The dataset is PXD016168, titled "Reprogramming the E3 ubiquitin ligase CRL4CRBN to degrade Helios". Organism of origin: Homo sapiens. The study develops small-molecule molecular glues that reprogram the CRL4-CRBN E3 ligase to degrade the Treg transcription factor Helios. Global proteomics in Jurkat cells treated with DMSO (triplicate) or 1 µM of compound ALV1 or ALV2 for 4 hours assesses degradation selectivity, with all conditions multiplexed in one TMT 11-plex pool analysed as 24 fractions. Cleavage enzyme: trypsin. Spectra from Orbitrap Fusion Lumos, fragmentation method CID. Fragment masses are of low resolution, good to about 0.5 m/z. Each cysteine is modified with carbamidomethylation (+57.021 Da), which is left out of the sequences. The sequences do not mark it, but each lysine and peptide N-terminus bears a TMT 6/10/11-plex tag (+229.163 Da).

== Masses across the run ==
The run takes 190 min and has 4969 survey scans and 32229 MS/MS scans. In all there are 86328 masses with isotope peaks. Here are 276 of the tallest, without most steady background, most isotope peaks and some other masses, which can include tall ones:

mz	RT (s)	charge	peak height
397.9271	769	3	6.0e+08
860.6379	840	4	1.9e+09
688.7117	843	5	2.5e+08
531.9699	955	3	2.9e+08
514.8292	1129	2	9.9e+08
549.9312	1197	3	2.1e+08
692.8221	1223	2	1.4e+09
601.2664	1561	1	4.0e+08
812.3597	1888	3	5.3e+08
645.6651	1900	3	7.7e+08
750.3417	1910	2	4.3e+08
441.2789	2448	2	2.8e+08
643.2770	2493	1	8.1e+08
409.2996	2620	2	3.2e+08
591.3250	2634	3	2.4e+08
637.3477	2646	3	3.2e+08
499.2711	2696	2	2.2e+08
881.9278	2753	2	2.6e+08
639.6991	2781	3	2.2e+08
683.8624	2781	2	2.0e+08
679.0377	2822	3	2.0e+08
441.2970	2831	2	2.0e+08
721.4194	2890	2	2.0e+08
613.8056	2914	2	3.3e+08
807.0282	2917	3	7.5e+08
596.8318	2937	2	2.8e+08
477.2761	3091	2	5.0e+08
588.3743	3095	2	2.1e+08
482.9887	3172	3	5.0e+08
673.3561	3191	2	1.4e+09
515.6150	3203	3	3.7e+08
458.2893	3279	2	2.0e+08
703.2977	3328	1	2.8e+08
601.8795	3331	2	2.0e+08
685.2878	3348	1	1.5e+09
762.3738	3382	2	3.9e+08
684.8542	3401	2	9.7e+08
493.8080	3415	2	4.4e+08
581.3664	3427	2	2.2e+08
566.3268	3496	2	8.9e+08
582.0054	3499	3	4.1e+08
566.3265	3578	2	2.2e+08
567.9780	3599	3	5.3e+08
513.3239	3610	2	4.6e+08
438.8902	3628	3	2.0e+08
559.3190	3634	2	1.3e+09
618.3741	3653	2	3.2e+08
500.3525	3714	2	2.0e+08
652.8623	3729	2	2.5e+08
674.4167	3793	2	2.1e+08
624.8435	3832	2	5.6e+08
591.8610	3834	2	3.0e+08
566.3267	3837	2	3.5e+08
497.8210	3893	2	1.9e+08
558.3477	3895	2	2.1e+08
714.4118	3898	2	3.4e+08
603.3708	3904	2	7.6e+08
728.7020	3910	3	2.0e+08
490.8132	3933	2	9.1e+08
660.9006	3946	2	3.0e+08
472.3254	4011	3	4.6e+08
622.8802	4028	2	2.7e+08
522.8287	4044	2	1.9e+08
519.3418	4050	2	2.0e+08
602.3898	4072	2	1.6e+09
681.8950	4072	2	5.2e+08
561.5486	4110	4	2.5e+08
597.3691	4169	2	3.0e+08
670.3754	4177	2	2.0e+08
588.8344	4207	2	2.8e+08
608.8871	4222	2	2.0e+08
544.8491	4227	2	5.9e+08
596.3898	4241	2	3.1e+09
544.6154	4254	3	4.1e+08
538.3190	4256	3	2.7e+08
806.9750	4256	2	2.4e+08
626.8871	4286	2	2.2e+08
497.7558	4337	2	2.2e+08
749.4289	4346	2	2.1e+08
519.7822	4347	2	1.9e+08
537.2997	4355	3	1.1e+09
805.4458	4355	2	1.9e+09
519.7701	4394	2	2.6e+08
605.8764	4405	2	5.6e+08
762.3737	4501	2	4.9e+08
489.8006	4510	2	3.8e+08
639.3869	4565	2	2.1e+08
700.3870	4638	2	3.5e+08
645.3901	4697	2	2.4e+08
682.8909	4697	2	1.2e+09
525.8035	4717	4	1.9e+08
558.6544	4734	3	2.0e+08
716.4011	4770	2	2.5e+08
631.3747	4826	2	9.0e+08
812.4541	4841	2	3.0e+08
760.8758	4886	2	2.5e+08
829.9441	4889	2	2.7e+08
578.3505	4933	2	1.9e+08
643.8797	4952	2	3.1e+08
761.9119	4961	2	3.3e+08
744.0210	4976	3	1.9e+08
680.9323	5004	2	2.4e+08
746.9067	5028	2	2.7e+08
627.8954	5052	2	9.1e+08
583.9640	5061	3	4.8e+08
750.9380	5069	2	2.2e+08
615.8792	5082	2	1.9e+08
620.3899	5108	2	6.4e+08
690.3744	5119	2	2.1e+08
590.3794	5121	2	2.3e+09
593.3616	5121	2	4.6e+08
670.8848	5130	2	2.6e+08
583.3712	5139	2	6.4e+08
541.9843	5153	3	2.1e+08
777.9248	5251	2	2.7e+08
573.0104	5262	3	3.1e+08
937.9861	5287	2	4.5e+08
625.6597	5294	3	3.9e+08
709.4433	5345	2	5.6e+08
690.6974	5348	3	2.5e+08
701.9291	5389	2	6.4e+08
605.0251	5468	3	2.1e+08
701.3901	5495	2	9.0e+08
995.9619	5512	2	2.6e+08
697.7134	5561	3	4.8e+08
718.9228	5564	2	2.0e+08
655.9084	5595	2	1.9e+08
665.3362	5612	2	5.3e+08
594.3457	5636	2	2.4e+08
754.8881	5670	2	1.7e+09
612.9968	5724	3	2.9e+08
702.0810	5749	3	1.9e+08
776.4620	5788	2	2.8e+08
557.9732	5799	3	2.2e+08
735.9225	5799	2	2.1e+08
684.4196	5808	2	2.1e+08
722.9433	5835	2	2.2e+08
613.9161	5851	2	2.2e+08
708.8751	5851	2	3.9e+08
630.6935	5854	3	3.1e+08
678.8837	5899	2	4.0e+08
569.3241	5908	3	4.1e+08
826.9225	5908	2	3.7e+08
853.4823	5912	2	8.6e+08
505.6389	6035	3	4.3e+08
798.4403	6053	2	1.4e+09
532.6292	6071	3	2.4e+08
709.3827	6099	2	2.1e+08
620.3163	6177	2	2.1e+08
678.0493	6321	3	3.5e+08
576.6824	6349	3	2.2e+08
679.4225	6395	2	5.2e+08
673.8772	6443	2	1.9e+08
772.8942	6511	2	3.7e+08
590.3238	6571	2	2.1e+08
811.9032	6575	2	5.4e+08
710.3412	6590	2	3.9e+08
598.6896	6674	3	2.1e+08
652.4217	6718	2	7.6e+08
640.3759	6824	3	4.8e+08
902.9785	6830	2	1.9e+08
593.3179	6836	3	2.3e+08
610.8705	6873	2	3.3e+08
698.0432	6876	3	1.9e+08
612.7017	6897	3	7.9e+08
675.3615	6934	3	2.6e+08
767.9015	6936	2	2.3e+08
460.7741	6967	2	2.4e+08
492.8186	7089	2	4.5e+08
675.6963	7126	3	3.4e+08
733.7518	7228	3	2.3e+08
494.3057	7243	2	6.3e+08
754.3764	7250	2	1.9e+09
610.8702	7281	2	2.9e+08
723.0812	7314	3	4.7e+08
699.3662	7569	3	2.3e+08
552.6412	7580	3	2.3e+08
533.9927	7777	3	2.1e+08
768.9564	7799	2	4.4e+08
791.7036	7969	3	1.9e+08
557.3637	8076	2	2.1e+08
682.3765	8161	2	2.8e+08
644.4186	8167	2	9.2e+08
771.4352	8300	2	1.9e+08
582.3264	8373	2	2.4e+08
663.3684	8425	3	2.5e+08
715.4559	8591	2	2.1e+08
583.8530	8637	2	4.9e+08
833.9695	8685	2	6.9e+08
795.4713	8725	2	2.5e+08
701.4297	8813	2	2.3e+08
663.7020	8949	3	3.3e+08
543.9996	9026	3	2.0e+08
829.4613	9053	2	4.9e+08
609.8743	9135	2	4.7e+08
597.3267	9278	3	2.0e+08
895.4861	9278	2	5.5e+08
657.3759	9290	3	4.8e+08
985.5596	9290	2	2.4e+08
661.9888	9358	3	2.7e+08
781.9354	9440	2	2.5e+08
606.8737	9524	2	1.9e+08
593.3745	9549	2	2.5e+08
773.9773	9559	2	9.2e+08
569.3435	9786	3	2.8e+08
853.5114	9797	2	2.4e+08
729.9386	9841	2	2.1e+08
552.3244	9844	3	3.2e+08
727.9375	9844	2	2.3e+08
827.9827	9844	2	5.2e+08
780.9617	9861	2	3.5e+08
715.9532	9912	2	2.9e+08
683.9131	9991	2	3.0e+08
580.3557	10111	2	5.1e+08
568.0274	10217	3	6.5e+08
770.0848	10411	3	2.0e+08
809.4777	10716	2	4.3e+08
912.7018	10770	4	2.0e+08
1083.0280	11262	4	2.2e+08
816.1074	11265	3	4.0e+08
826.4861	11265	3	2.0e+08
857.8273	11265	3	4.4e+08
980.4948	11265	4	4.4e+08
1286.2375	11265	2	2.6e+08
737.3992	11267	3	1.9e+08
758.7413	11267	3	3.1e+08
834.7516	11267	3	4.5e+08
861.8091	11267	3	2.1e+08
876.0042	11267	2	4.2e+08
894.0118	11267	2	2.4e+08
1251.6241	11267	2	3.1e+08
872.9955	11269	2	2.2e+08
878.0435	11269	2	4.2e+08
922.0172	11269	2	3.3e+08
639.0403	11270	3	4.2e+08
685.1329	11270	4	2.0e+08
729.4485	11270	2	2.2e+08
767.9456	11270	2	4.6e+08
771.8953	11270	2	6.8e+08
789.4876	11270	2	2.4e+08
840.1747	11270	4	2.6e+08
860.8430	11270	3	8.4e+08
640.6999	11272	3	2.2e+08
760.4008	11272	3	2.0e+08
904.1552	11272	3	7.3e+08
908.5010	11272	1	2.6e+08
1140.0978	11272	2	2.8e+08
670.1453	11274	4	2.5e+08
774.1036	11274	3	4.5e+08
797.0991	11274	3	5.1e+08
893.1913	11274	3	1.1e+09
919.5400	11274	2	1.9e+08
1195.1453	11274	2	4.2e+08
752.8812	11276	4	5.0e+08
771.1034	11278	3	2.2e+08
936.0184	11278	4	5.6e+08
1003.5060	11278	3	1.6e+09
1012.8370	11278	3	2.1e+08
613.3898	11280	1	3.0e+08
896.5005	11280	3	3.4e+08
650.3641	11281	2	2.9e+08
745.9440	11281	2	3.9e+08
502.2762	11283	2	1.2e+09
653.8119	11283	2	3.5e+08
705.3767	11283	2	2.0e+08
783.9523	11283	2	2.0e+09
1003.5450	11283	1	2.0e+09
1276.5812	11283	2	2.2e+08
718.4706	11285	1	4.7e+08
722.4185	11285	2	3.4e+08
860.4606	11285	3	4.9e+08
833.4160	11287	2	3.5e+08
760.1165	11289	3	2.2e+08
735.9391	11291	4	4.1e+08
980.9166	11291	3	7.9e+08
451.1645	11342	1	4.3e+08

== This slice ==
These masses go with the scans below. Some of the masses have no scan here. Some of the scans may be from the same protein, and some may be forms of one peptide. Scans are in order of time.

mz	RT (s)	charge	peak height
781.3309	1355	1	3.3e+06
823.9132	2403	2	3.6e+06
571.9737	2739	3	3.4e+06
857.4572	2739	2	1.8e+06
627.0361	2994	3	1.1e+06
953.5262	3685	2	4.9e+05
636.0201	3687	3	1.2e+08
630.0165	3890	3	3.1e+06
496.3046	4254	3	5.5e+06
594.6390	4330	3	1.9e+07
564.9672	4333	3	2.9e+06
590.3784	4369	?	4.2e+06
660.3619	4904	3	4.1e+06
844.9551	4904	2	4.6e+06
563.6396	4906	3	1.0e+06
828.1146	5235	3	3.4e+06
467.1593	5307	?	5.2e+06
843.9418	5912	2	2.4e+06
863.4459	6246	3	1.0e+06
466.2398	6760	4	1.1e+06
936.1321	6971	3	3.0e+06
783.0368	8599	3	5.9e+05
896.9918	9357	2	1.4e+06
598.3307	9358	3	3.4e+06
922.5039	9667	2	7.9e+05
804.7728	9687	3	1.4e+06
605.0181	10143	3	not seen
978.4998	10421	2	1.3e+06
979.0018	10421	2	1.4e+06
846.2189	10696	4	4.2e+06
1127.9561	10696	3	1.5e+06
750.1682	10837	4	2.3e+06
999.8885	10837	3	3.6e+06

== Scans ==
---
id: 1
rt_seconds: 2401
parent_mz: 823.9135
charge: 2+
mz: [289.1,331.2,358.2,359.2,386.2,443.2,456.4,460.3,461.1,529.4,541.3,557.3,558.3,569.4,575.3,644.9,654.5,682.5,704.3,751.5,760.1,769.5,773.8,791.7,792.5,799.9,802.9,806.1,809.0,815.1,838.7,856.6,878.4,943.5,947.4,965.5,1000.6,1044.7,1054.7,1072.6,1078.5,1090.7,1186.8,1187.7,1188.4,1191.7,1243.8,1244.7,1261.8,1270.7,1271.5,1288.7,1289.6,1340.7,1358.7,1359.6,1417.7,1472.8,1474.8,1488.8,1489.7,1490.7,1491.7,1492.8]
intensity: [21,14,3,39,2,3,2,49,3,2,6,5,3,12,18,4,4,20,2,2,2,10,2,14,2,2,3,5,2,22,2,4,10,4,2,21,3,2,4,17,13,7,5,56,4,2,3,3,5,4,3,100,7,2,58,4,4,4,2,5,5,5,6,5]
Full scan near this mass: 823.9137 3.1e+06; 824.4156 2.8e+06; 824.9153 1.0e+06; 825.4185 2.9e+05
Candidate peptides:
  EPLLSSSENGN[Deamidated]GGR - 65%
  EPLLSSSEN[Deamidated]GNGGR - 35%
Fragment annotation, taking the likeliest candidate: {"y3": 289.1, "a1": 331.2, "b1": 359.2, "y4-H2O": 386.2, "y5-H2O": 443.2, "b2": 456.4, "a3": 541.3, "y6-H2O": 557.3, "b3": 569.4, "y6": 575.3, "y13++": 644.9, "a4": 654.5, "b4": 682.5, "y7": 704.3, "b5-H2O": 751.5, "b5": 769.5, "precursor-H2O++": 815.1, "b6": 856.6, "y9": 878.4, "b7": 943.5, "y10-H2O": 947.4, "y10": 965.5, "b8-H2O": 1054.7, "b8": 1072.6, "y11": 1078.5, "y12": 1191.7, "b10": 1243.8, "b10 M+1": 1244.7, "y13-H2O": 1270.7, "y13-H2O M+1": 1271.5, "y13": 1288.7, "y13 M+1": 1289.6, "b11-H2O": 1340.7, "b11": 1358.7, "b11 M+1": 1359.6, "b13": 1472.8}

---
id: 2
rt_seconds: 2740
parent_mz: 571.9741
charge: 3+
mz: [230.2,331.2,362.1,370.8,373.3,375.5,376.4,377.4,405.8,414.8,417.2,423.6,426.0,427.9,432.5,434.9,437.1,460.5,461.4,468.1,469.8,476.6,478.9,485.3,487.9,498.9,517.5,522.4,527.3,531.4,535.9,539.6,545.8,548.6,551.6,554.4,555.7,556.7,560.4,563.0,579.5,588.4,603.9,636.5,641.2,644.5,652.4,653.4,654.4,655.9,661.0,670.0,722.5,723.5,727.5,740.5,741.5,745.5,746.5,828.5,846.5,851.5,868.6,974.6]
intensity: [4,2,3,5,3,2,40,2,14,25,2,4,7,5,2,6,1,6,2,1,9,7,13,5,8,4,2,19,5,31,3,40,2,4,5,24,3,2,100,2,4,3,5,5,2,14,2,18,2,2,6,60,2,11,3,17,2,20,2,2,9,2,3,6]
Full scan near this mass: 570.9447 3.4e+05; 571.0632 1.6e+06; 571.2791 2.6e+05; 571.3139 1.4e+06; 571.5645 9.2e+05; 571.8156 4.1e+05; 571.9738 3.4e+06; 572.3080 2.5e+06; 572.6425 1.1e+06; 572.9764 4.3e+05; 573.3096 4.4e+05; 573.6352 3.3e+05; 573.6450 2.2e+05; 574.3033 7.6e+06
Candidate peptides:
  DDLATTQSNYK - 99%
Fragment annotation: {"y4++": 370.8, "b5++": 373.3, "y1": 376.4, "y1 M+1": 377.4, "b6-H2O++": 414.8, "y5++": 434.9, "b7-H2O++": 478.9, "y6++": 485.3, "b7++": 487.9, "y2-NH3 or b8-H2O++": 522.4, "b8++": 531.4, "y7++": 535.9, "y2": 539.6, "b9++": 588.4, "b4": 644.5, "y3": 653.4, "y3 M+1": 654.4, "b10++": 670.0, "y4-NH3": 723.5, "b5-H2O": 727.5, "y4": 740.5, "y4 M+1": 741.5, "b5": 745.5, "b5 M+1": 746.5, "b6-H2O": 828.5, "b6": 846.5, "y5-NH3": 851.5, "y5": 868.6, "b7": 974.6}

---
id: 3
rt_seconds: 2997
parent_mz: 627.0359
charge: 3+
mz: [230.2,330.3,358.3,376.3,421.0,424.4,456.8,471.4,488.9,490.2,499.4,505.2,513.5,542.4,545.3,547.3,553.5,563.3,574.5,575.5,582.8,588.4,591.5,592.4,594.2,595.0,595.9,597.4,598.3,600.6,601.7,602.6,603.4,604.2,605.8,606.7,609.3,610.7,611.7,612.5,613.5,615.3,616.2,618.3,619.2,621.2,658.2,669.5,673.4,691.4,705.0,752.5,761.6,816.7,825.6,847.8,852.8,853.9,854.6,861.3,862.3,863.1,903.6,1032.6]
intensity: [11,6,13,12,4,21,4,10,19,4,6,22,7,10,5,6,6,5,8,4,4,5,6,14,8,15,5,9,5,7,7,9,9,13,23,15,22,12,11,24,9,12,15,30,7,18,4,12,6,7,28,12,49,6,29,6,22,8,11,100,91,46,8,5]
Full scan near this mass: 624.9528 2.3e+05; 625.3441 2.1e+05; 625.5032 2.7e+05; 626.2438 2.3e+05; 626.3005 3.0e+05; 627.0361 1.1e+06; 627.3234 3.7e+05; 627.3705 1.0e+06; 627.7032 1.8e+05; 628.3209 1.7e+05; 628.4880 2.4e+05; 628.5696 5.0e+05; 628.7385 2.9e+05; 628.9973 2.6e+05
Candidate peptides:
  QLAMTEENKK - 99%
Fragment annotation: {"a1": 330.3, "b1 or y1-H2O": 358.3, "y1": 376.3, "y3++": 424.4, "b2": 471.4, "y4++": 488.9, "b3": 542.4, "y5++": 553.5, "y6-H2O++": 595.0, "y6++": 604.2, "precursor-H2O+++": 621.2, "y7++": 669.5, "b4": 673.4, "y8++": 705.0, "b9++ or y9-H2O++": 752.5, "y9++": 761.6, "b6": 903.6, "b7": 1032.6}

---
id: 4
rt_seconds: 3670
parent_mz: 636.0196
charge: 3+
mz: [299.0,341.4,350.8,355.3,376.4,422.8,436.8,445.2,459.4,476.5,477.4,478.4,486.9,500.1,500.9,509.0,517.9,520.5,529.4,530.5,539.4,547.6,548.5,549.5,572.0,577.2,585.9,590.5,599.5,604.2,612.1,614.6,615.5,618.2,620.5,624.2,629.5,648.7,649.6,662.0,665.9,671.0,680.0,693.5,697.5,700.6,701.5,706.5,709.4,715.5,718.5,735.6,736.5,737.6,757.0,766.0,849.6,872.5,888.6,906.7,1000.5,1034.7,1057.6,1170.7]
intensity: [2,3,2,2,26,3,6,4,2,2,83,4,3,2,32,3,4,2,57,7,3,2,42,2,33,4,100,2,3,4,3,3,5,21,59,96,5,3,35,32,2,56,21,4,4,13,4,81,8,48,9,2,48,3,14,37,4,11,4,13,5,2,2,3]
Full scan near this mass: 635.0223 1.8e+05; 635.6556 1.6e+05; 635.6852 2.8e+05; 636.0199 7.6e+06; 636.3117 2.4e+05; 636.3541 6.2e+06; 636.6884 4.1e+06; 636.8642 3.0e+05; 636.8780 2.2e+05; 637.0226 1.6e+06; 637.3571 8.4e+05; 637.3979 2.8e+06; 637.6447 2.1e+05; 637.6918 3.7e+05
Candidate peptides:
  GHDGLYQGLSTATK - 99%
Fragment annotation: {"b5++": 355.3, "y1": 376.4, "b6++": 436.8, "y2": 477.4, "y2 M+1": 478.4, "b7++": 500.9, "y8++": 517.9, "b8++": 529.4, "b3": 539.4, "y3": 548.5, "y3 M+1": 549.5, "b9++": 585.9, "y9++": 599.5, "b10-H2O++": 620.5, "b10++": 629.5, "y4": 649.6, "b11-H2O++": 671.0, "b11++": 680.0, "b12-H2O++": 706.5, "b5": 709.4, "b12++": 715.5, "y5-H2O": 718.5, "y5": 736.5, "y5 M+1": 737.6, "b13-H2O++": 757.0, "b13++": 766.0, "y6": 849.6, "b6": 872.5, "y7-H2O": 888.6, "y7": 906.7, "b7": 1000.5, "y8": 1034.7, "b8": 1057.6, "b9": 1170.7}

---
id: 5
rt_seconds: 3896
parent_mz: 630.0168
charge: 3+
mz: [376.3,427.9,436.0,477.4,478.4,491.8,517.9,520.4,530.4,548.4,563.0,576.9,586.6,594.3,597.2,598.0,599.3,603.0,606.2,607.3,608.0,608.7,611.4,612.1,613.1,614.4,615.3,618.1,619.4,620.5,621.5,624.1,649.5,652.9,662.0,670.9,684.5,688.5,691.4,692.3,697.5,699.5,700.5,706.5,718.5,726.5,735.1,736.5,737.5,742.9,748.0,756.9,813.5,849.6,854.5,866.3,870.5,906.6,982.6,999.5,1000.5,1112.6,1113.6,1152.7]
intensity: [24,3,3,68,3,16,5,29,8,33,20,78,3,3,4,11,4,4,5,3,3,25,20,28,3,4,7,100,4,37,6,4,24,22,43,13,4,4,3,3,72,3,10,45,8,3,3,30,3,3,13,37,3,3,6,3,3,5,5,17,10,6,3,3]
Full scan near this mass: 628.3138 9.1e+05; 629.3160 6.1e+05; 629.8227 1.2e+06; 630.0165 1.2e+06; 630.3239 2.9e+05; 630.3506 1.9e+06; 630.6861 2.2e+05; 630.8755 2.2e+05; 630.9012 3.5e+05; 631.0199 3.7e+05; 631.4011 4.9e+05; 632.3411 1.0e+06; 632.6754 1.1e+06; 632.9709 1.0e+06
Against scan 4, the neutral mass is about 18.01 Da lighter. The peaks in common include scan 4's y2, y3, y4, y5, y6, y7, y8++ and y9++. Moved by the same mass, divided by the ion's charge: that scan's b5 to 691.4, b6 to 854.5, b7 to 982.6, b7++ to 491.8, b8++ to 520.4.
Candidate peptides:
  GHD[Dehydrated]GLYQGLSTATK - 85%
Fragment annotation: {"y1": 376.3, "y2": 477.4, "y2 M+1": 478.4, "b7++": 491.8, "y8++": 517.9, "b8++": 520.4, "y3-H2O": 530.4, "y3": 548.4, "b9++": 576.9, "y9++": 599.3, "b10-H2O++": 611.4, "b10++": 620.5, "y4": 649.5, "b11-H2O++": 662.0, "b11++": 670.9, "y11++": 684.5, "b5": 691.4, "b12-H2O++": 697.5, "b12++": 706.5, "y5-H2O": 718.5, "y5": 736.5, "y5 M+1": 737.5, "b13-H2O++": 748.0, "b13++": 756.9, "y6": 849.6, "b6": 854.5, "y7": 906.6, "b7": 982.6, "b9": 1152.7}

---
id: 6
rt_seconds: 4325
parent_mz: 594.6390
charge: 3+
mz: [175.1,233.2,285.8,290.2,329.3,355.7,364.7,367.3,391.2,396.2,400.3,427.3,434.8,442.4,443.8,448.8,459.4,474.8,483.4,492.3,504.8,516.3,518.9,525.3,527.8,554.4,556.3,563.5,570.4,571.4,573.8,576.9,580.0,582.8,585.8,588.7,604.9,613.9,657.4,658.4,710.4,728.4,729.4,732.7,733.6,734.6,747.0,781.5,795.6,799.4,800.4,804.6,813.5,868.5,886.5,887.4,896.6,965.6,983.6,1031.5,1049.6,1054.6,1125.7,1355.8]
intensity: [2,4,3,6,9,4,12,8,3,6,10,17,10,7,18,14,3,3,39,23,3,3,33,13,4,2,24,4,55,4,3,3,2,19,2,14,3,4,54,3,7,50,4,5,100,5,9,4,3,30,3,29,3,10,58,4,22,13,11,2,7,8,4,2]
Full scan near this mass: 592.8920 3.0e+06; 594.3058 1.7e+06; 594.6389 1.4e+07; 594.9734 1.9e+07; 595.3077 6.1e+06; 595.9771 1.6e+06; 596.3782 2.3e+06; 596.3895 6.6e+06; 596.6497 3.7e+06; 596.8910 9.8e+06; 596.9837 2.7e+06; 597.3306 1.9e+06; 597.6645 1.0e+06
Candidate peptides:
  VLQYYSAATEHDR - 99%
Fragment annotation: {"y1": 175.1, "y2": 290.2, "b1": 329.3, "y6-H2O++": 355.7, "y6++": 364.7, "b4++": 367.3, "y7-H2O++": 391.2, "y7++": 400.3, "y3": 427.3, "y8-H2O++": 434.8, "b2": 442.4, "y8++": 443.8, "b5++": 448.8, "b6-H2O++": 483.4, "b6++": 492.3, "y9-H2O++": 516.3, "b7-H2O++": 518.9, "y9++": 525.3, "b7++": 527.8, "b8-H2O++": 554.4, "y4": 556.3, "b8++": 563.5, "b3": 570.4, "b3 M+1": 571.4, "precursor-H2O+++": 588.7, "b9-H2O++": 604.9, "b9++": 613.9, "y5": 657.4, "y5 M+1": 658.4, "y6-H2O": 710.4, "y6": 728.4, "y6 M+1": 729.4, "b4": 733.6, "b4 M+1": 734.6, "b11++": 747.0, "y7-H2O": 781.5, "b12-H2O++": 795.6, "y7": 799.4, "y7 M+1": 800.4, "b12++": 804.6, "a5 or y8-H2O": 868.5, "y8": 886.5, "y8 M+1": 887.4, "b5": 896.6, "b6-H2O": 965.6, "b6": 983.6, "y9-H2O": 1031.5, "y9": 1049.6, "b7": 1054.6, "b8": 1125.7, "b10": 1355.8}

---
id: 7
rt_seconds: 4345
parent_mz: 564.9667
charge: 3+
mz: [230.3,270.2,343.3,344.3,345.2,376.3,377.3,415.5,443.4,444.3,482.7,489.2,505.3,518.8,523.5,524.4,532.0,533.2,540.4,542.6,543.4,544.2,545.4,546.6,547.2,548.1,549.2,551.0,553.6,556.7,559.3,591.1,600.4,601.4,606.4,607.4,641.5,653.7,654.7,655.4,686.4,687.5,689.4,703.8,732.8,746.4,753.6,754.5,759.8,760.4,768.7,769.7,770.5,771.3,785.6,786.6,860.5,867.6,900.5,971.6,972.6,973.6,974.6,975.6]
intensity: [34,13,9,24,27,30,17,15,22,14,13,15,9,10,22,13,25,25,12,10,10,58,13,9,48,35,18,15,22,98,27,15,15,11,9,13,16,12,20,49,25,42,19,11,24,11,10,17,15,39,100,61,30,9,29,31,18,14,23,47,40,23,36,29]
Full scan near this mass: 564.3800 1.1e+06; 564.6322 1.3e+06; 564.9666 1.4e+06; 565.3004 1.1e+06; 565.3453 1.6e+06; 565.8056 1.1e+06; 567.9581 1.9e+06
Candidate peptides: unidentified

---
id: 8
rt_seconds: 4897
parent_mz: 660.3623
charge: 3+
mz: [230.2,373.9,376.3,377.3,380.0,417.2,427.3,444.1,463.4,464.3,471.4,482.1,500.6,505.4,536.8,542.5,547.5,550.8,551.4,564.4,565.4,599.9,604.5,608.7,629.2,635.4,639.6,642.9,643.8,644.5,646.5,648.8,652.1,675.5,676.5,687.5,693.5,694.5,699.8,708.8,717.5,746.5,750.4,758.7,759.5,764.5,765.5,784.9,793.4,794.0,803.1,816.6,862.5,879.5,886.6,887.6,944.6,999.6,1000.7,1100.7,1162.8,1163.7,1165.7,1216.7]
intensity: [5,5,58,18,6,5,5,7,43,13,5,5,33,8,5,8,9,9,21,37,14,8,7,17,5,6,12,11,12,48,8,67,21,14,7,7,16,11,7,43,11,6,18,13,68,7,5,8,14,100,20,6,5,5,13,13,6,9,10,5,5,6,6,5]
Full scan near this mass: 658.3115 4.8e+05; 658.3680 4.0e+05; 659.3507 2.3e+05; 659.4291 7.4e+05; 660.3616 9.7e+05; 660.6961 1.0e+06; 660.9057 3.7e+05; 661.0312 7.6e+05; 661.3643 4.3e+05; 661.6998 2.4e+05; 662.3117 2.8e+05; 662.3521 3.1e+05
Candidate peptides:
  AGISEAQLTDAETSK - 99%
Fragment annotation: {"y1": 376.3, "y1 M+1": 377.3, "y2": 463.4, "y2 M+1": 464.3, "b3": 471.4, "b8++": 500.6, "y8++ or y3-NH3": 547.5, "b9++": 550.8, "y3": 564.4, "y3 M+1": 565.4, "b10++": 608.7, "b11++": 643.8, "y4-H2O": 675.5, "b5": 687.5, "y4": 693.5, "b12++": 708.8, "y5": 764.5, "b14-H2O++": 793.4, "y6-NH3": 862.5, "y6": 879.5, "b7": 886.6, "b8": 999.6, "b9": 1100.7}

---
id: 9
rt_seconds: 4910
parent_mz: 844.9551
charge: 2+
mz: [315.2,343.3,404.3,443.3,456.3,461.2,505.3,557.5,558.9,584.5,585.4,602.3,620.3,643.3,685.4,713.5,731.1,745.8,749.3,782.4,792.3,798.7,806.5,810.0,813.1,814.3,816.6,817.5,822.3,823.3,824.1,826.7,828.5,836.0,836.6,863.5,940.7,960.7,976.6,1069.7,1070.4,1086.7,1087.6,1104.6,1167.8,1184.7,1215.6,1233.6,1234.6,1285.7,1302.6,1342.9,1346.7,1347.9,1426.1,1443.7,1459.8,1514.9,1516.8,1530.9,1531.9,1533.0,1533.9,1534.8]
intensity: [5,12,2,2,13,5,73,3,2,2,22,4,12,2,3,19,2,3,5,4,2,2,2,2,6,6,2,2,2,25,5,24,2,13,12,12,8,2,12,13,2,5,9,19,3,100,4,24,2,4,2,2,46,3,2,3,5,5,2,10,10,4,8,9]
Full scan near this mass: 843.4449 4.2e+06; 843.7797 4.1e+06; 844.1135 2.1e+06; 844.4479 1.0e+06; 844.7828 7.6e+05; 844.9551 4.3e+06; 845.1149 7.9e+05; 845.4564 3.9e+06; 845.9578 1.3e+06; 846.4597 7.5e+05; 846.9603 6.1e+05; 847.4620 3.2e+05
Candidate peptides:
  IIEQINEDTGTAR - 99%
Fragment annotation: {"a1": 315.2, "b1": 343.3, "y4": 404.3, "b2": 456.3, "y5": 505.3, "a3": 557.5, "b3": 585.4, "y6-H2O": 602.3, "y6": 620.3, "a4": 685.4, "b4": 713.5, "y7": 749.3, "a5": 798.7, "b5": 826.7, "precursor-H2O++": 836.0, "y8": 863.5, "b6": 940.7, "y9": 976.6, "b7": 1069.7, "y10-H2O": 1086.7, "y10-NH3": 1087.6, "y10": 1104.6, "b8-NH3": 1167.8, "b8": 1184.7, "y11-H2O": 1215.6, "y11": 1233.6, "y11 M+1": 1234.6, "b9": 1285.7, "b10": 1342.9, "y12": 1346.7, "y12 M+1": 1347.9, "b11": 1443.7, "b12": 1514.9}

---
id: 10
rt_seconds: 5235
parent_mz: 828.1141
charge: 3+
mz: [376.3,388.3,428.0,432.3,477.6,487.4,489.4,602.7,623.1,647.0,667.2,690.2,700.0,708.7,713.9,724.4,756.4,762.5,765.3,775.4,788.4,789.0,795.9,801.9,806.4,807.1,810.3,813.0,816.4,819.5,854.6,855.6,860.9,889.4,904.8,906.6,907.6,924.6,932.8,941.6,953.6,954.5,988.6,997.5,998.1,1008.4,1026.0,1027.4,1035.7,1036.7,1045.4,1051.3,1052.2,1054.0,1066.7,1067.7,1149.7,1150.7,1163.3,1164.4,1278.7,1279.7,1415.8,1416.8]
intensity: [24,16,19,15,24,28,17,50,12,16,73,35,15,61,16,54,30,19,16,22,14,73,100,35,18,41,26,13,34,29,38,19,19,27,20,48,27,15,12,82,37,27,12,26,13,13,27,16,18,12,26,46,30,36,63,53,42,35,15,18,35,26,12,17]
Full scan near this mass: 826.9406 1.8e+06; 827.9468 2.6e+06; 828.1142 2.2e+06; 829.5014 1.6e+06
Candidate peptides:
  TTPPVEVLHEN[Deamidated]ESGGSEIK - 85%
Fragment annotation: {"y1": 376.3, "b6++": 428.0, "b2": 432.3, "y2": 489.4, "b9++": 602.7, "b10++": 667.2, "y11-H2O++": 700.0, "b11++": 724.4, "y5": 762.5, "b12++": 789.0, "y6": 819.5, "b6": 854.6, "b6 M+1": 855.6, "y7": 906.6, "y7 M+1": 907.6, "b7": 953.6, "b7 M+1": 954.5, "b17-H2O++": 988.6, "b17++": 997.5, "y17++": 1026.0, "y8": 1035.7, "y8 M+1": 1036.7, "b18++": 1054.0, "b8": 1066.7, "b8 M+1": 1067.7, "y11": 1416.8}

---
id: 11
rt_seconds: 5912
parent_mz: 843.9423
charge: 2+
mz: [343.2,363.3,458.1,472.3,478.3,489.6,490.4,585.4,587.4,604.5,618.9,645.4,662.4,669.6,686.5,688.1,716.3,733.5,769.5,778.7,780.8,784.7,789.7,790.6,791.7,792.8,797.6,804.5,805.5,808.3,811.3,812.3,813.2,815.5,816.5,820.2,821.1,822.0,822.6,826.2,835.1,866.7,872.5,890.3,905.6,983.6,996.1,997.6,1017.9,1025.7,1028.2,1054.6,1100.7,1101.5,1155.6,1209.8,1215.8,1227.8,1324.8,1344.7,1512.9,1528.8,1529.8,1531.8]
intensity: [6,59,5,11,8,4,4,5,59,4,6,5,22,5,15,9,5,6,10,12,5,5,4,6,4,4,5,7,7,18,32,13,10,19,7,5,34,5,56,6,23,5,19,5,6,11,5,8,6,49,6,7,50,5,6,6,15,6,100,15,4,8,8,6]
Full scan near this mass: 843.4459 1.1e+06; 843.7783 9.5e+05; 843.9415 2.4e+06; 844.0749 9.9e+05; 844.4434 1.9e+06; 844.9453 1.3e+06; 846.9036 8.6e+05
Candidate peptides:
  IEDVT[Formyl]PIPSDSTR - 90%
Fragment annotation: {"b1": 343.2, "y3": 363.3, "b2": 472.3, "y4": 478.3, "b3": 587.4, "y6-NH3": 645.4, "y6": 662.4, "b4": 686.5, "b5-H2O": 797.6, "b5": 815.5, "b5 M+1": 816.5, "precursor-H2O++": 835.1, "y8": 872.5, "y9-H2O": 983.6, "a7": 997.6, "b7": 1025.7, "y10": 1100.7, "y10 M+1": 1101.5, "b9": 1209.8, "y11": 1215.8, "b10": 1324.8, "y12": 1344.7, "b12": 1512.9}

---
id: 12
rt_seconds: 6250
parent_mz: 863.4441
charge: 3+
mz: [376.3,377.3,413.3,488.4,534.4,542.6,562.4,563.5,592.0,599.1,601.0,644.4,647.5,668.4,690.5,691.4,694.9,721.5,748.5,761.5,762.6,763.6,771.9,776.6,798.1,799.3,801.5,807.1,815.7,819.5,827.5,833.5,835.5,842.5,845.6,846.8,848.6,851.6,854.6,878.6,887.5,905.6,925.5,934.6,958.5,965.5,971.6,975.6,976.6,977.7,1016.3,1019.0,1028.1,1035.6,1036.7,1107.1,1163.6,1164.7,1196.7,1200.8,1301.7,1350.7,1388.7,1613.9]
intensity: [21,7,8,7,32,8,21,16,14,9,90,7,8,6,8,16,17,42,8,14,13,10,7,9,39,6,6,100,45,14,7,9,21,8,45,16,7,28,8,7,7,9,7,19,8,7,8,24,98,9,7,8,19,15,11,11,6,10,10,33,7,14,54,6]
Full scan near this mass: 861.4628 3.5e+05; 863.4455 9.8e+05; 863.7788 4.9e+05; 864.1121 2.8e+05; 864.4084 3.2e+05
Candidate peptides:
  SFGAEPSAPGGGGSPGACPALGTK - 90%
Fragment annotation: {"y1": 376.3, "y1 M+1": 377.3, "y7++": 488.4, "y3": 534.4, "y10++": 601.0, "y11++": 644.4, "y4": 647.5, "b14++": 694.9, "b5": 721.5, "b16++": 771.9, "b6-NH3": 801.5, "y16++": 807.1, "y6": 815.7, "y17-H2O++": 833.5, "y17++": 842.5, "b18-H2O++": 878.6, "b7": 905.6, "y19-H2O++": 925.5, "y19++": 934.6, "b20++": 971.6, "y7": 975.6, "b8": 976.6, "b8 M+1": 977.7, "b21-H2O++": 1019.0, "b21++": 1028.1, "b23++": 1107.1, "y10": 1200.8, "b13": 1301.7, "b14": 1388.7, "b17": 1613.9}

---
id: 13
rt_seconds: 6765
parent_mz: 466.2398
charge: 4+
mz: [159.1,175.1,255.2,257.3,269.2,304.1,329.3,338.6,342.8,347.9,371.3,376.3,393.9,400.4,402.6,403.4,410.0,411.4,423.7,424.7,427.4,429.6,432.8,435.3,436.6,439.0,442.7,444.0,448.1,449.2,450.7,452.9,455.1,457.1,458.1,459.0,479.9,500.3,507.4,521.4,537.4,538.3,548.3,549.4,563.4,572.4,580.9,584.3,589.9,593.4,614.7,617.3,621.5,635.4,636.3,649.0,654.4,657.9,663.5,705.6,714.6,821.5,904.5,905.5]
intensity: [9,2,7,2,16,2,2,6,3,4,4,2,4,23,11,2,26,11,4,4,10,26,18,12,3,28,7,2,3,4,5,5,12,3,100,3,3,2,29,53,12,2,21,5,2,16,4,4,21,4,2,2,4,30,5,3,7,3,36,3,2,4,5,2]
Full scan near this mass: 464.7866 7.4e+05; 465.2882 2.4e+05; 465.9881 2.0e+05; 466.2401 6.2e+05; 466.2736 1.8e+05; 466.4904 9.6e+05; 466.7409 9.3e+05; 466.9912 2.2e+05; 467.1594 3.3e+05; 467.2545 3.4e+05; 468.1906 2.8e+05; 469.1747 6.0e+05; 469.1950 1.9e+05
Candidate peptides:
  VAHFGYHWSLMER - 99%
Fragment annotation: {"imm. W": 159.1, "y1": 175.1, "b3++": 269.2, "y2": 304.1, "b1": 329.3, "b4++": 342.8, "b5++": 371.3, "b2": 400.4, "b8+++": 410.0, "y6++": 411.4, "y3": 435.3, "b9+++": 439.0, "b6++": 452.9, "y7++": 479.9, "b7++": 521.4, "b3": 537.4, "b3 M+1": 538.3, "y4": 548.3, "y4 M+1": 549.4, "y9++": 589.9, "y5": 635.4, "y5 M+1": 636.3, "b9++": 657.9, "y10++": 663.5, "y6": 821.5, "b6": 904.5, "b6 M+1": 905.5}

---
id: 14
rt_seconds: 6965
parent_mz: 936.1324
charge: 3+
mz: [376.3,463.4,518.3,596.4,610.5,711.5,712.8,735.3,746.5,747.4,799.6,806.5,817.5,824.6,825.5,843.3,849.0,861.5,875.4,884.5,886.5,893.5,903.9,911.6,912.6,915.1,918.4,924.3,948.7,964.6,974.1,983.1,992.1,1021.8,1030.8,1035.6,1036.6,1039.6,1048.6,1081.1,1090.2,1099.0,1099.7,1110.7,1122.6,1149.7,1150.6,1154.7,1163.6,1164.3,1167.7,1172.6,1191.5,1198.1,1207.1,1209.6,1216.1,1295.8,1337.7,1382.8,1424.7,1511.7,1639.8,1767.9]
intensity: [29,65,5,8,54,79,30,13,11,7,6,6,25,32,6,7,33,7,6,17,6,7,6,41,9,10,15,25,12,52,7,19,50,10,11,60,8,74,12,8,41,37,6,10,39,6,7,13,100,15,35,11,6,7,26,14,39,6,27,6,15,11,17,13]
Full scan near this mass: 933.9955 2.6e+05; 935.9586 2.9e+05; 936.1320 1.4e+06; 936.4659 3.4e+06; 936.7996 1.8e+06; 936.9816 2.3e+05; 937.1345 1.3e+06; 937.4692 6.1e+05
Candidate peptides:
  EEEEAFASSQSSQGAQSLTFSK - 99%
Fragment annotation: {"y1": 376.3, "y2": 463.4, "b7++": 518.3, "y3": 610.5, "y4": 711.5, "b11++": 712.8, "y12++": 735.3, "b4": 746.5, "y5-H2O": 806.5, "b5": 817.5, "y5": 824.6, "y5 M+1": 825.5, "y14++": 843.3, "b14++": 849.0, "b15-H2O++": 875.4, "b15++": 884.5, "y15++": 886.5, "y6": 911.6, "y6 M+1": 912.6, "b16++": 948.7, "b6": 964.6, "b17-H2O++": 983.1, "b17++": 992.1, "b7": 1035.6, "b7 M+1": 1036.6, "y7": 1039.6, "b18++": 1048.6, "b19-H2O++": 1090.2, "b19++": 1099.0, "y8": 1110.7, "b8": 1122.6, "y9-H2O": 1149.7, "b20-H2O++": 1163.6, "y9": 1167.7, "b20++": 1172.6, "b9-H2O": 1191.5, "b21-H2O++": 1207.1, "b9": 1209.6, "b21++": 1216.1, "y10": 1295.8, "b10": 1337.7, "y11": 1382.8, "b11": 1424.7, "b12": 1511.7, "b13": 1639.8, "b15": 1767.9}

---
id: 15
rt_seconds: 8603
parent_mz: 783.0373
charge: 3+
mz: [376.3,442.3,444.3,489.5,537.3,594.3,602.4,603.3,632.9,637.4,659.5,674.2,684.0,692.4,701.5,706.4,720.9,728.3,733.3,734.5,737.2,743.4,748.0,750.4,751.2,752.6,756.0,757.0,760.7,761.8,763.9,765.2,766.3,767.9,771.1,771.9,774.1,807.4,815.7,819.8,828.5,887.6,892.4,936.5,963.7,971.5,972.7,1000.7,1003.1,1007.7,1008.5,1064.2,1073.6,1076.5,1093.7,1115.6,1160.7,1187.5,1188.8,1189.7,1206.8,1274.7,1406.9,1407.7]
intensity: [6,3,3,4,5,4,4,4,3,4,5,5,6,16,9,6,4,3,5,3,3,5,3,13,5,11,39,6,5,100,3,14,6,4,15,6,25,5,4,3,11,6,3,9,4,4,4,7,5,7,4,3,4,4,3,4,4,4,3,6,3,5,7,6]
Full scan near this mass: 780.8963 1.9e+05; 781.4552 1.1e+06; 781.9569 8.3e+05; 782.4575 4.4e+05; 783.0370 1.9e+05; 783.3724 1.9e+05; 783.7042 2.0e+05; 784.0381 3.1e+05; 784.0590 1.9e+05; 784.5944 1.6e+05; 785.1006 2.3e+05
Candidate peptides:
  LVMQWLCNHEDQNM[Oxidation]QR - 99%
Fragment annotation: {"y8++": 537.3, "y9++": 594.3, "y5": 692.4, "b4": 701.5, "b10-H2O++": 761.8, "b10++": 771.1, "y6": 807.4, "b11++": 828.5, "b5": 887.6, "y7": 936.5, "b6": 1000.7, "y15++": 1003.1, "y8": 1073.6, "b7": 1160.7, "y9": 1187.5, "b8": 1274.7}

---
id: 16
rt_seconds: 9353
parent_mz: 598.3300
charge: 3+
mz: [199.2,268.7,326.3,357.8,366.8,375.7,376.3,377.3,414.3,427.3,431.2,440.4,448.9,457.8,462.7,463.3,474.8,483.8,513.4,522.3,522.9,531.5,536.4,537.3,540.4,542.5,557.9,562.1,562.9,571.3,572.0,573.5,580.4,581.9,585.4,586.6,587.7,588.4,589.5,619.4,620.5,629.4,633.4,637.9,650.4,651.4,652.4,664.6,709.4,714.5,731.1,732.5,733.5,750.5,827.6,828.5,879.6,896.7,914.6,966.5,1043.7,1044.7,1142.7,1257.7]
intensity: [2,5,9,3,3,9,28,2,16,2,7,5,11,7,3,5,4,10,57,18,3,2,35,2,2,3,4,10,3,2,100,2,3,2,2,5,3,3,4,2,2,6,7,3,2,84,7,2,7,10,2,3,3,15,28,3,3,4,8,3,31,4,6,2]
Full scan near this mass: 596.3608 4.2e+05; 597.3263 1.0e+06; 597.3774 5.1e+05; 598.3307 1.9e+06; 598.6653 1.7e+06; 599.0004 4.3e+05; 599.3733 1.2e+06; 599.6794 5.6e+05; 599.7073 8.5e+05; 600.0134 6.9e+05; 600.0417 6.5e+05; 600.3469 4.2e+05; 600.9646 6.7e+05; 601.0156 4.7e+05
Candidate peptides:
  LIEEISEVDCK - 99%
Fragment annotation: {"y2++": 268.7, "y3++": 326.3, "y4++": 375.7, "y1": 376.3, "y1 M+1": 377.3, "b5++": 414.3, "y5++": 440.4, "b6-H2O++": 448.9, "b6++": 457.8, "y6-H2O++": 474.8, "y6++": 483.8, "b7-H2O++": 513.4, "b7++": 522.3, "y2": 536.4, "y2 M+1": 537.3, "b8++": 572.0, "b3": 585.4, "b9++": 629.4, "y3-H2O": 633.4, "y3": 651.4, "y3 M+1": 652.4, "b10++": 709.4, "b4": 714.5, "y4-H2O": 732.5, "y4": 750.5, "b5": 827.6, "b5 M+1": 828.5, "y5": 879.6, "b6-H2O": 896.7, "b6": 914.6, "y6": 966.5, "b7": 1043.7, "b7 M+1": 1044.7, "b8": 1142.7, "b9": 1257.7}

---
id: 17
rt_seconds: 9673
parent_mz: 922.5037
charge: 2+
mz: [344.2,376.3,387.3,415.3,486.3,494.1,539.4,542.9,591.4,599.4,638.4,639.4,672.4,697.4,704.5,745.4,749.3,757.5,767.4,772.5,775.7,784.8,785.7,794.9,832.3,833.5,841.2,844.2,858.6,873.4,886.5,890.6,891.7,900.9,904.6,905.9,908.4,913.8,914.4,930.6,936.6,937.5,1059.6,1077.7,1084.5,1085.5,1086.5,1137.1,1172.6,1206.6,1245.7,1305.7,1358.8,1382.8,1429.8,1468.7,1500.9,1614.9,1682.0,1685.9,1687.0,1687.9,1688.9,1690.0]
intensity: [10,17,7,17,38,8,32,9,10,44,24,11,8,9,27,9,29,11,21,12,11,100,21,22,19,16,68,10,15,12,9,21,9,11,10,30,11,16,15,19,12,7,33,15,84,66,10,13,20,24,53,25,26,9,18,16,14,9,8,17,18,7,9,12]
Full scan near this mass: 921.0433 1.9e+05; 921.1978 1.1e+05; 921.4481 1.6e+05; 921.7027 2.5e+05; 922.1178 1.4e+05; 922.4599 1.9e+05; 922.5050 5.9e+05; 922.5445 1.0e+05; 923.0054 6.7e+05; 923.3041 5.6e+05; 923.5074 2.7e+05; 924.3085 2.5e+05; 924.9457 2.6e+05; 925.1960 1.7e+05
Candidate peptides:
  NAALWEYEVYK - 99%
Fragment annotation: {"b1": 344.2, "y1": 376.3, "a2": 387.3, "b2": 415.3, "b3": 486.3, "y2": 539.4, "b4": 599.4, "y3": 638.4, "y3 M+1": 639.4, "a5": 757.5, "y4": 767.4, "a6": 886.5, "precursor-H2O++": 913.8, "b6": 914.4, "y5": 930.6, "y6": 1059.6, "b7": 1077.7, "b8": 1206.6, "y7": 1245.7, "b9": 1305.7, "y8": 1358.8, "y9": 1429.8, "b10": 1468.7, "y10": 1500.9}

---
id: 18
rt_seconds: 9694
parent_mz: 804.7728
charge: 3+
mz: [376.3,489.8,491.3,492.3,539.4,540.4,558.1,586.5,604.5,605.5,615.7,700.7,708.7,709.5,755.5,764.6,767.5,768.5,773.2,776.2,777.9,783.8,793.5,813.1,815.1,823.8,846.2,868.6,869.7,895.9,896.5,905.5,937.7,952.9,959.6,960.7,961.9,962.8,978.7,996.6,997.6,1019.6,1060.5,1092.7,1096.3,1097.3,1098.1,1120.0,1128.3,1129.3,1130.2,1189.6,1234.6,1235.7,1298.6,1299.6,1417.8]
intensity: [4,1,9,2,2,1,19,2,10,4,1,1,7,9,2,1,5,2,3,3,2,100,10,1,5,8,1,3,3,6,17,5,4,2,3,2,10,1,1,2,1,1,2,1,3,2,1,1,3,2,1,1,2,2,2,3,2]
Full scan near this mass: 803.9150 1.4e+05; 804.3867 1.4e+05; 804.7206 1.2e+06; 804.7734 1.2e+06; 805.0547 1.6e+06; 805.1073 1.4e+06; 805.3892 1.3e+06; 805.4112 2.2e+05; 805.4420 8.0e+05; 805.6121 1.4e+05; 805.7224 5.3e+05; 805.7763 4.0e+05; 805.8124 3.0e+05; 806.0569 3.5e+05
Candidate peptides:
  TGLTSGNVTENLQTYIDK - 99%
Fragment annotation: {"y1": 376.3, "y2": 491.3, "y2 M+1": 492.3, "y3": 604.5, "y3 M+1": 605.5, "y4": 767.5, "y4 M+1": 768.5, "b13++": 773.2, "b14++": 823.8, "y5": 868.6, "b8": 959.6, "b8 M+1": 960.7, "b16++": 961.9}

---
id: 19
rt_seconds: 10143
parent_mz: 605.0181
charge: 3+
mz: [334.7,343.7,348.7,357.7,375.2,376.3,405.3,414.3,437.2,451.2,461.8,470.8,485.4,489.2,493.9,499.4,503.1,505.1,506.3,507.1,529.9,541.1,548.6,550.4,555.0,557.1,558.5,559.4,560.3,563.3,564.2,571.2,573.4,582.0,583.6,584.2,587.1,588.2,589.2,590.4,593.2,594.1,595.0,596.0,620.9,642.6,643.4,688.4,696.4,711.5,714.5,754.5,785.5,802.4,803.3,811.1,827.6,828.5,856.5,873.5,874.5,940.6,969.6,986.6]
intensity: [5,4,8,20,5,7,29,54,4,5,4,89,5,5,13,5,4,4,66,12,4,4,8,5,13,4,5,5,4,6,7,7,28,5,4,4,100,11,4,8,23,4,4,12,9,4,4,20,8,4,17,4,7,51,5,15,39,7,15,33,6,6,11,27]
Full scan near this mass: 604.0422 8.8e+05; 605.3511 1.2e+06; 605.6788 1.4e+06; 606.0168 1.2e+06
Candidate peptides:
  GLVNTLLANDPTSLR - 99%
Fragment annotation: {"b5++": 357.7, "y3": 375.2, "b6++": 414.3, "b7++": 470.8, "y9++": 493.9, "b3": 499.4, "b8++": 506.3, "y10++": 550.4, "y5": 573.4, "b10++": 620.9, "y6": 688.4, "b5-H2O": 696.4, "b5": 714.5, "y7": 802.4, "y7 M+1": 803.3, "b14-H2O++": 811.1, "b6": 827.6, "b6 M+1": 828.5, "y8": 873.5, "y8 M+1": 874.5, "b7": 940.6, "y9-NH3": 969.6, "y9": 986.6}

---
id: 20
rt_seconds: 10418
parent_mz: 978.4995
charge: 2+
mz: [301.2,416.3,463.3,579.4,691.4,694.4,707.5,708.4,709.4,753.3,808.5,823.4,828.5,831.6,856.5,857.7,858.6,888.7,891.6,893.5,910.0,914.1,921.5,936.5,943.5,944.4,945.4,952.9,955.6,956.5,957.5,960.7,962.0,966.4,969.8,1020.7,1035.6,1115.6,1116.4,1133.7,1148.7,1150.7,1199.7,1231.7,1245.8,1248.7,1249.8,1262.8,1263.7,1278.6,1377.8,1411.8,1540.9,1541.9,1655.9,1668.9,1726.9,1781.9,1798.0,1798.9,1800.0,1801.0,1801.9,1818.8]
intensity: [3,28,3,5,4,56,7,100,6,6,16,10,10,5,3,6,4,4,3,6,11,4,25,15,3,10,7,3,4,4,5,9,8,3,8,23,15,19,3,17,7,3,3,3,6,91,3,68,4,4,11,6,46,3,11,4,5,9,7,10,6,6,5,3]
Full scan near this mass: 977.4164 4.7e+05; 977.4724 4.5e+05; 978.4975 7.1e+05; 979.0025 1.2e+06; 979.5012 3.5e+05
Candidate peptides:
  ADYDNLVLDYEQLR - 99%
Fragment annotation: {"b1": 301.2, "y3 or b2": 416.3, "b3": 579.4, "y5-NH3": 691.4, "b4": 694.4, "y5": 708.4, "y5 M+1": 709.4, "b5": 808.5, "y6": 823.4, "y13++": 828.5, "a6": 893.5, "b6": 921.5, "y7": 936.5, "precursor-H2O++": 969.8, "b7": 1020.7, "y8": 1035.6, "b8-H2O": 1115.6, "b8": 1133.7, "y9": 1148.7, "b9-NH3": 1231.7, "y10-NH3": 1245.8, "b9": 1248.7, "b9 M+1": 1249.8, "y10": 1262.8, "y10 M+1": 1263.7, "y11": 1377.8, "b10": 1411.8, "y12": 1540.9, "y12 M+1": 1541.9, "y13": 1655.9, "b12": 1668.9, "b13": 1781.9}

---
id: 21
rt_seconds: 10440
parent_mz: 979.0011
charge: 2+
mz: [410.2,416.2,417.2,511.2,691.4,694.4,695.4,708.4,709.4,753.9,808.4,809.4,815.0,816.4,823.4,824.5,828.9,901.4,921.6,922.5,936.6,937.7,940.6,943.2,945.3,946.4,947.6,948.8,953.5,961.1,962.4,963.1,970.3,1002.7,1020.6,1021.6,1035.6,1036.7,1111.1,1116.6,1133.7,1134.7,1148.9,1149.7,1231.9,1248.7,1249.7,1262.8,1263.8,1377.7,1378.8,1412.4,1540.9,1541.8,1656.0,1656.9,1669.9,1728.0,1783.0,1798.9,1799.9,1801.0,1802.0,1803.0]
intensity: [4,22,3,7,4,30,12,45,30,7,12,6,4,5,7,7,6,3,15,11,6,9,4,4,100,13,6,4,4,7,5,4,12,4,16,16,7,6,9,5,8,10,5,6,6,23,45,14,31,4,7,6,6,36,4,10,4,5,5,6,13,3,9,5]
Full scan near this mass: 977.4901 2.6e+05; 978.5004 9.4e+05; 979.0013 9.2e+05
Candidate peptides:
  ADYDNLVLDYEQLR at M+1 - 70%
  ADYDNLVLDYEQ[Deamidated]LR - 25%
Fragment annotation, taking the likeliest candidate: {"y3 or b2": 416.2, "y5-NH3": 691.4, "b4": 694.4, "b4 M+1": 695.4, "y5": 708.4, "b5": 808.4, "b5 M+1": 809.4, "y6": 823.4, "b6": 921.6, "b6 M+1": 922.5, "y7": 936.6, "precursor-NH3++": 970.3, "b7-H2O": 1002.7, "b7": 1020.6, "y8": 1035.6, "y8 M+1": 1036.7, "b8-NH3": 1116.6, "b8": 1133.7, "b9": 1248.7, "y10": 1262.8, "y11": 1377.7}

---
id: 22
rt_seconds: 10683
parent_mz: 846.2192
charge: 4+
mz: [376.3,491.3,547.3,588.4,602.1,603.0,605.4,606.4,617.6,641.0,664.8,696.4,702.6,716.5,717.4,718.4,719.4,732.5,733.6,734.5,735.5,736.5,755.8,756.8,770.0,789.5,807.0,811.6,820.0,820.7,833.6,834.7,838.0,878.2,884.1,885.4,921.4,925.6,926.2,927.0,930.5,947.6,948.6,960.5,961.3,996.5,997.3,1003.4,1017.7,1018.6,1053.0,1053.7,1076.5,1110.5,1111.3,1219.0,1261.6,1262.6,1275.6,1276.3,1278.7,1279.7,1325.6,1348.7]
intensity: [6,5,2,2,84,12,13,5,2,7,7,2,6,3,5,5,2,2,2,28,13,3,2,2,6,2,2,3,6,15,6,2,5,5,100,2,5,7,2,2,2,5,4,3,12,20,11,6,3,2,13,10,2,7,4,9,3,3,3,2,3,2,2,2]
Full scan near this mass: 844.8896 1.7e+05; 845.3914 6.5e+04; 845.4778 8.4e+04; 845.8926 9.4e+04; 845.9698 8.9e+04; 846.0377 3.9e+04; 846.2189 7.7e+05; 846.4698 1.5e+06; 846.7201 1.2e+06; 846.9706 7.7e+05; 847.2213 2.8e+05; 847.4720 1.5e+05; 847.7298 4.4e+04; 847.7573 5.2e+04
Candidate peptides:
  YPLEIKPPNQPLAAIDSENVENDK - 99%
Fragment annotation: {"y1": 376.3, "y2": 491.3, "y3-NH3": 588.4, "b6++": 602.1, "y3": 605.4, "y3 M+1": 606.4, "y4-H2O": 716.5, "y4-NH3": 717.4, "b4": 732.5, "y4": 734.5, "y4 M+1": 735.5, "y5": 833.6, "y5 M+1": 834.7, "y20+++": 884.1, "y6-NH3": 930.5, "y6": 947.6, "b14++": 996.5, "b15++": 1053.0, "y9-NH3": 1261.6, "y9": 1278.7, "y9 M+1": 1279.7}

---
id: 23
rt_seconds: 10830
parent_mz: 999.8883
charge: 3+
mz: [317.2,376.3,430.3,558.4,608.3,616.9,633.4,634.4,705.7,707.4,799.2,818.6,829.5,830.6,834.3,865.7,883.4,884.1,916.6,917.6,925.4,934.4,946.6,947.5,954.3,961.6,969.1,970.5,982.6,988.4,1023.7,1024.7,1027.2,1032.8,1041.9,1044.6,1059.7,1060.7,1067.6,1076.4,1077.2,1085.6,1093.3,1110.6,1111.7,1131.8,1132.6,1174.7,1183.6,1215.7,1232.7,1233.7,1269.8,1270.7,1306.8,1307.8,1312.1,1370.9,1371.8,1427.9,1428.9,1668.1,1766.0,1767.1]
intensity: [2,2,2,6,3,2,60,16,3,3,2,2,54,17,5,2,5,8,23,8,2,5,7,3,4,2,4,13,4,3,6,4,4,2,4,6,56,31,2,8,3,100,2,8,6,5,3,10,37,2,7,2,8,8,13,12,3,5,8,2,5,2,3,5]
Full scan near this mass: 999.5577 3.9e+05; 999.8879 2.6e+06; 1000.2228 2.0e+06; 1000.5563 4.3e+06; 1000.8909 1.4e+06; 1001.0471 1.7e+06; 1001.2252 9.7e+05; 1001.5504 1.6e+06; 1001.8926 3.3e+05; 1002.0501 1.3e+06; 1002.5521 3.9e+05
Candidate peptides:
  SIQPYQIPITGPAAVTSQSPVPCK - 99%
Fragment annotation: {"b1": 317.2, "y1": 376.3, "b2": 430.3, "b3": 558.4, "y9++": 616.9, "y3": 633.4, "y3 M+1": 634.4, "b5": 818.6, "y5": 829.5, "y5 M+1": 830.6, "y6": 916.6, "y6 M+1": 917.6, "b6": 946.6, "b6 M+1": 947.5, "y17++": 970.5, "b18-H2O++": 1032.8, "y7": 1044.6, "b7": 1059.7, "b7 M+1": 1060.7, "b19++": 1085.6, "y8": 1131.8, "y8 M+1": 1132.6, "b21++": 1183.6, "y9-NH3": 1215.7, "y9": 1232.7, "y9 M+1": 1233.7, "b9": 1269.8, "b9 M+1": 1270.7, "b10": 1370.9, "b11": 1427.9, "b15": 1766.0}

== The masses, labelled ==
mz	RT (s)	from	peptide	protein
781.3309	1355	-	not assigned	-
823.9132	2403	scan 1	EPLLSSSENGN[Deamidated]GGR (site uncertain)	ARHGEF1
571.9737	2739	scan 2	DDLATTQSNYK	CENPE
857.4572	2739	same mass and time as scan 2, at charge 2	DDLATTQSNYK	CENPE
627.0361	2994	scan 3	QLAMTEENKK	ZNF292
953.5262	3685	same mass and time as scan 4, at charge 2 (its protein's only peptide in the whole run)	GHDGLYQGLSTATK	CD247 (rests on one peptide)
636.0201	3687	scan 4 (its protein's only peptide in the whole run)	GHDGLYQGLSTATK	CD247 (rests on one peptide)
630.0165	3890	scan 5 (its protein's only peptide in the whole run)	GHD[Dehydrated]GLYQGLSTATK	CD247 (rests on one peptide)
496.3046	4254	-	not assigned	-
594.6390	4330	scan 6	VLQYYSAATEHDR	MTOR
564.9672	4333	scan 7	not assigned	-
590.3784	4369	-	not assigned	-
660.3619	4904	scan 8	AGISEAQLTDAETSK	WAS
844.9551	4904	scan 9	IIEQINEDTGTAR	TRIP12
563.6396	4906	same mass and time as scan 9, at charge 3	IIEQINEDTGTAR	TRIP12
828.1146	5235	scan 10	TTPPVEVLHEN[Deamidated]ESGGSEIK	RTN3
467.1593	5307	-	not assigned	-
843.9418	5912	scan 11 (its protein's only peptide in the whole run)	IEDVT[Formyl]PIPSDSTR	RPS14 (rests on one peptide)
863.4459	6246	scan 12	SFGAEPSAPGGGGSPGACPALGTK	RTN3
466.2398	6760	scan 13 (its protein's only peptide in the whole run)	VAHFGYHWSLMER	NDUFA1 (rests on one peptide)
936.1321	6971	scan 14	EEEEAFASSQSSQGAQSLTFSK	RABGEF1
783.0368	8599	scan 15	LVMQWLCNHEDQNM[Oxidation]QR	ZYG11B
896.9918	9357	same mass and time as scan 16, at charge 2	LIEEISEVDCK	ZNF292
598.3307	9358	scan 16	LIEEISEVDCK	ZNF292
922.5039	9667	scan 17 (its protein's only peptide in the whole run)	NAALWEYEVYK	VPS41 (rests on one peptide)
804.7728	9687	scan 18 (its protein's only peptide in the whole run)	TGLTSGNVTENLQTYIDK	PAAT (rests on one peptide)
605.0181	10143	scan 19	GLVNTLLANDPTSLR	MTOR
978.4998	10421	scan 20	ADYDNLVLDYEQLR	CENPE
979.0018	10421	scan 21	ADYDNLVLDYEQLR at M+1 (uncertain)	CENPE
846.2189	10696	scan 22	YPLEIKPPNQPLAAIDSENVENDK	RABGEF1
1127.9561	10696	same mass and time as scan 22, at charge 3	YPLEIKPPNQPLAAIDSENVENDK	RABGEF1
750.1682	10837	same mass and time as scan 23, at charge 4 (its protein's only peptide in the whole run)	SIQPYQIPITGPAAVTSQSPVPCK	RMC1 (rests on one peptide)
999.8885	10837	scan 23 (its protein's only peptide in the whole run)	SIQPYQIPITGPAAVTSQSPVPCK	RMC1 (rests on one peptide)

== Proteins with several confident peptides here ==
- Scans 2, 20 and 21: 2 peptides of Centromere-associated protein E (CENPE, Q02224). These scans cover residues 505-518 and 803-813 of its 2701 residues.
- Scans 3 and 16: 2 peptides of Zinc finger protein 292 (ZNF292, O60281). These scans cover residues 244-254 and 2008-2017 of its 2723 residues.
- Scans 6 and 19: 2 peptides of Serine/threonine-protein kinase mTOR (MTOR, P42345). These scans cover residues 1772-1784 and 2203-2217 of its 2549 residues.
- Scans 10 and 12: 2 peptides of Reticulon-3 (RTN3, O95197). These scans cover residues 17-40 and 686-704 of its 1032 residues.
- Scans 14 and 22: 2 peptides of Rab5 GDP/GTP exchange factor (RABGEF1, Q9UJ41). These scans cover residues 64-85 and 456-479 of its 491 residues.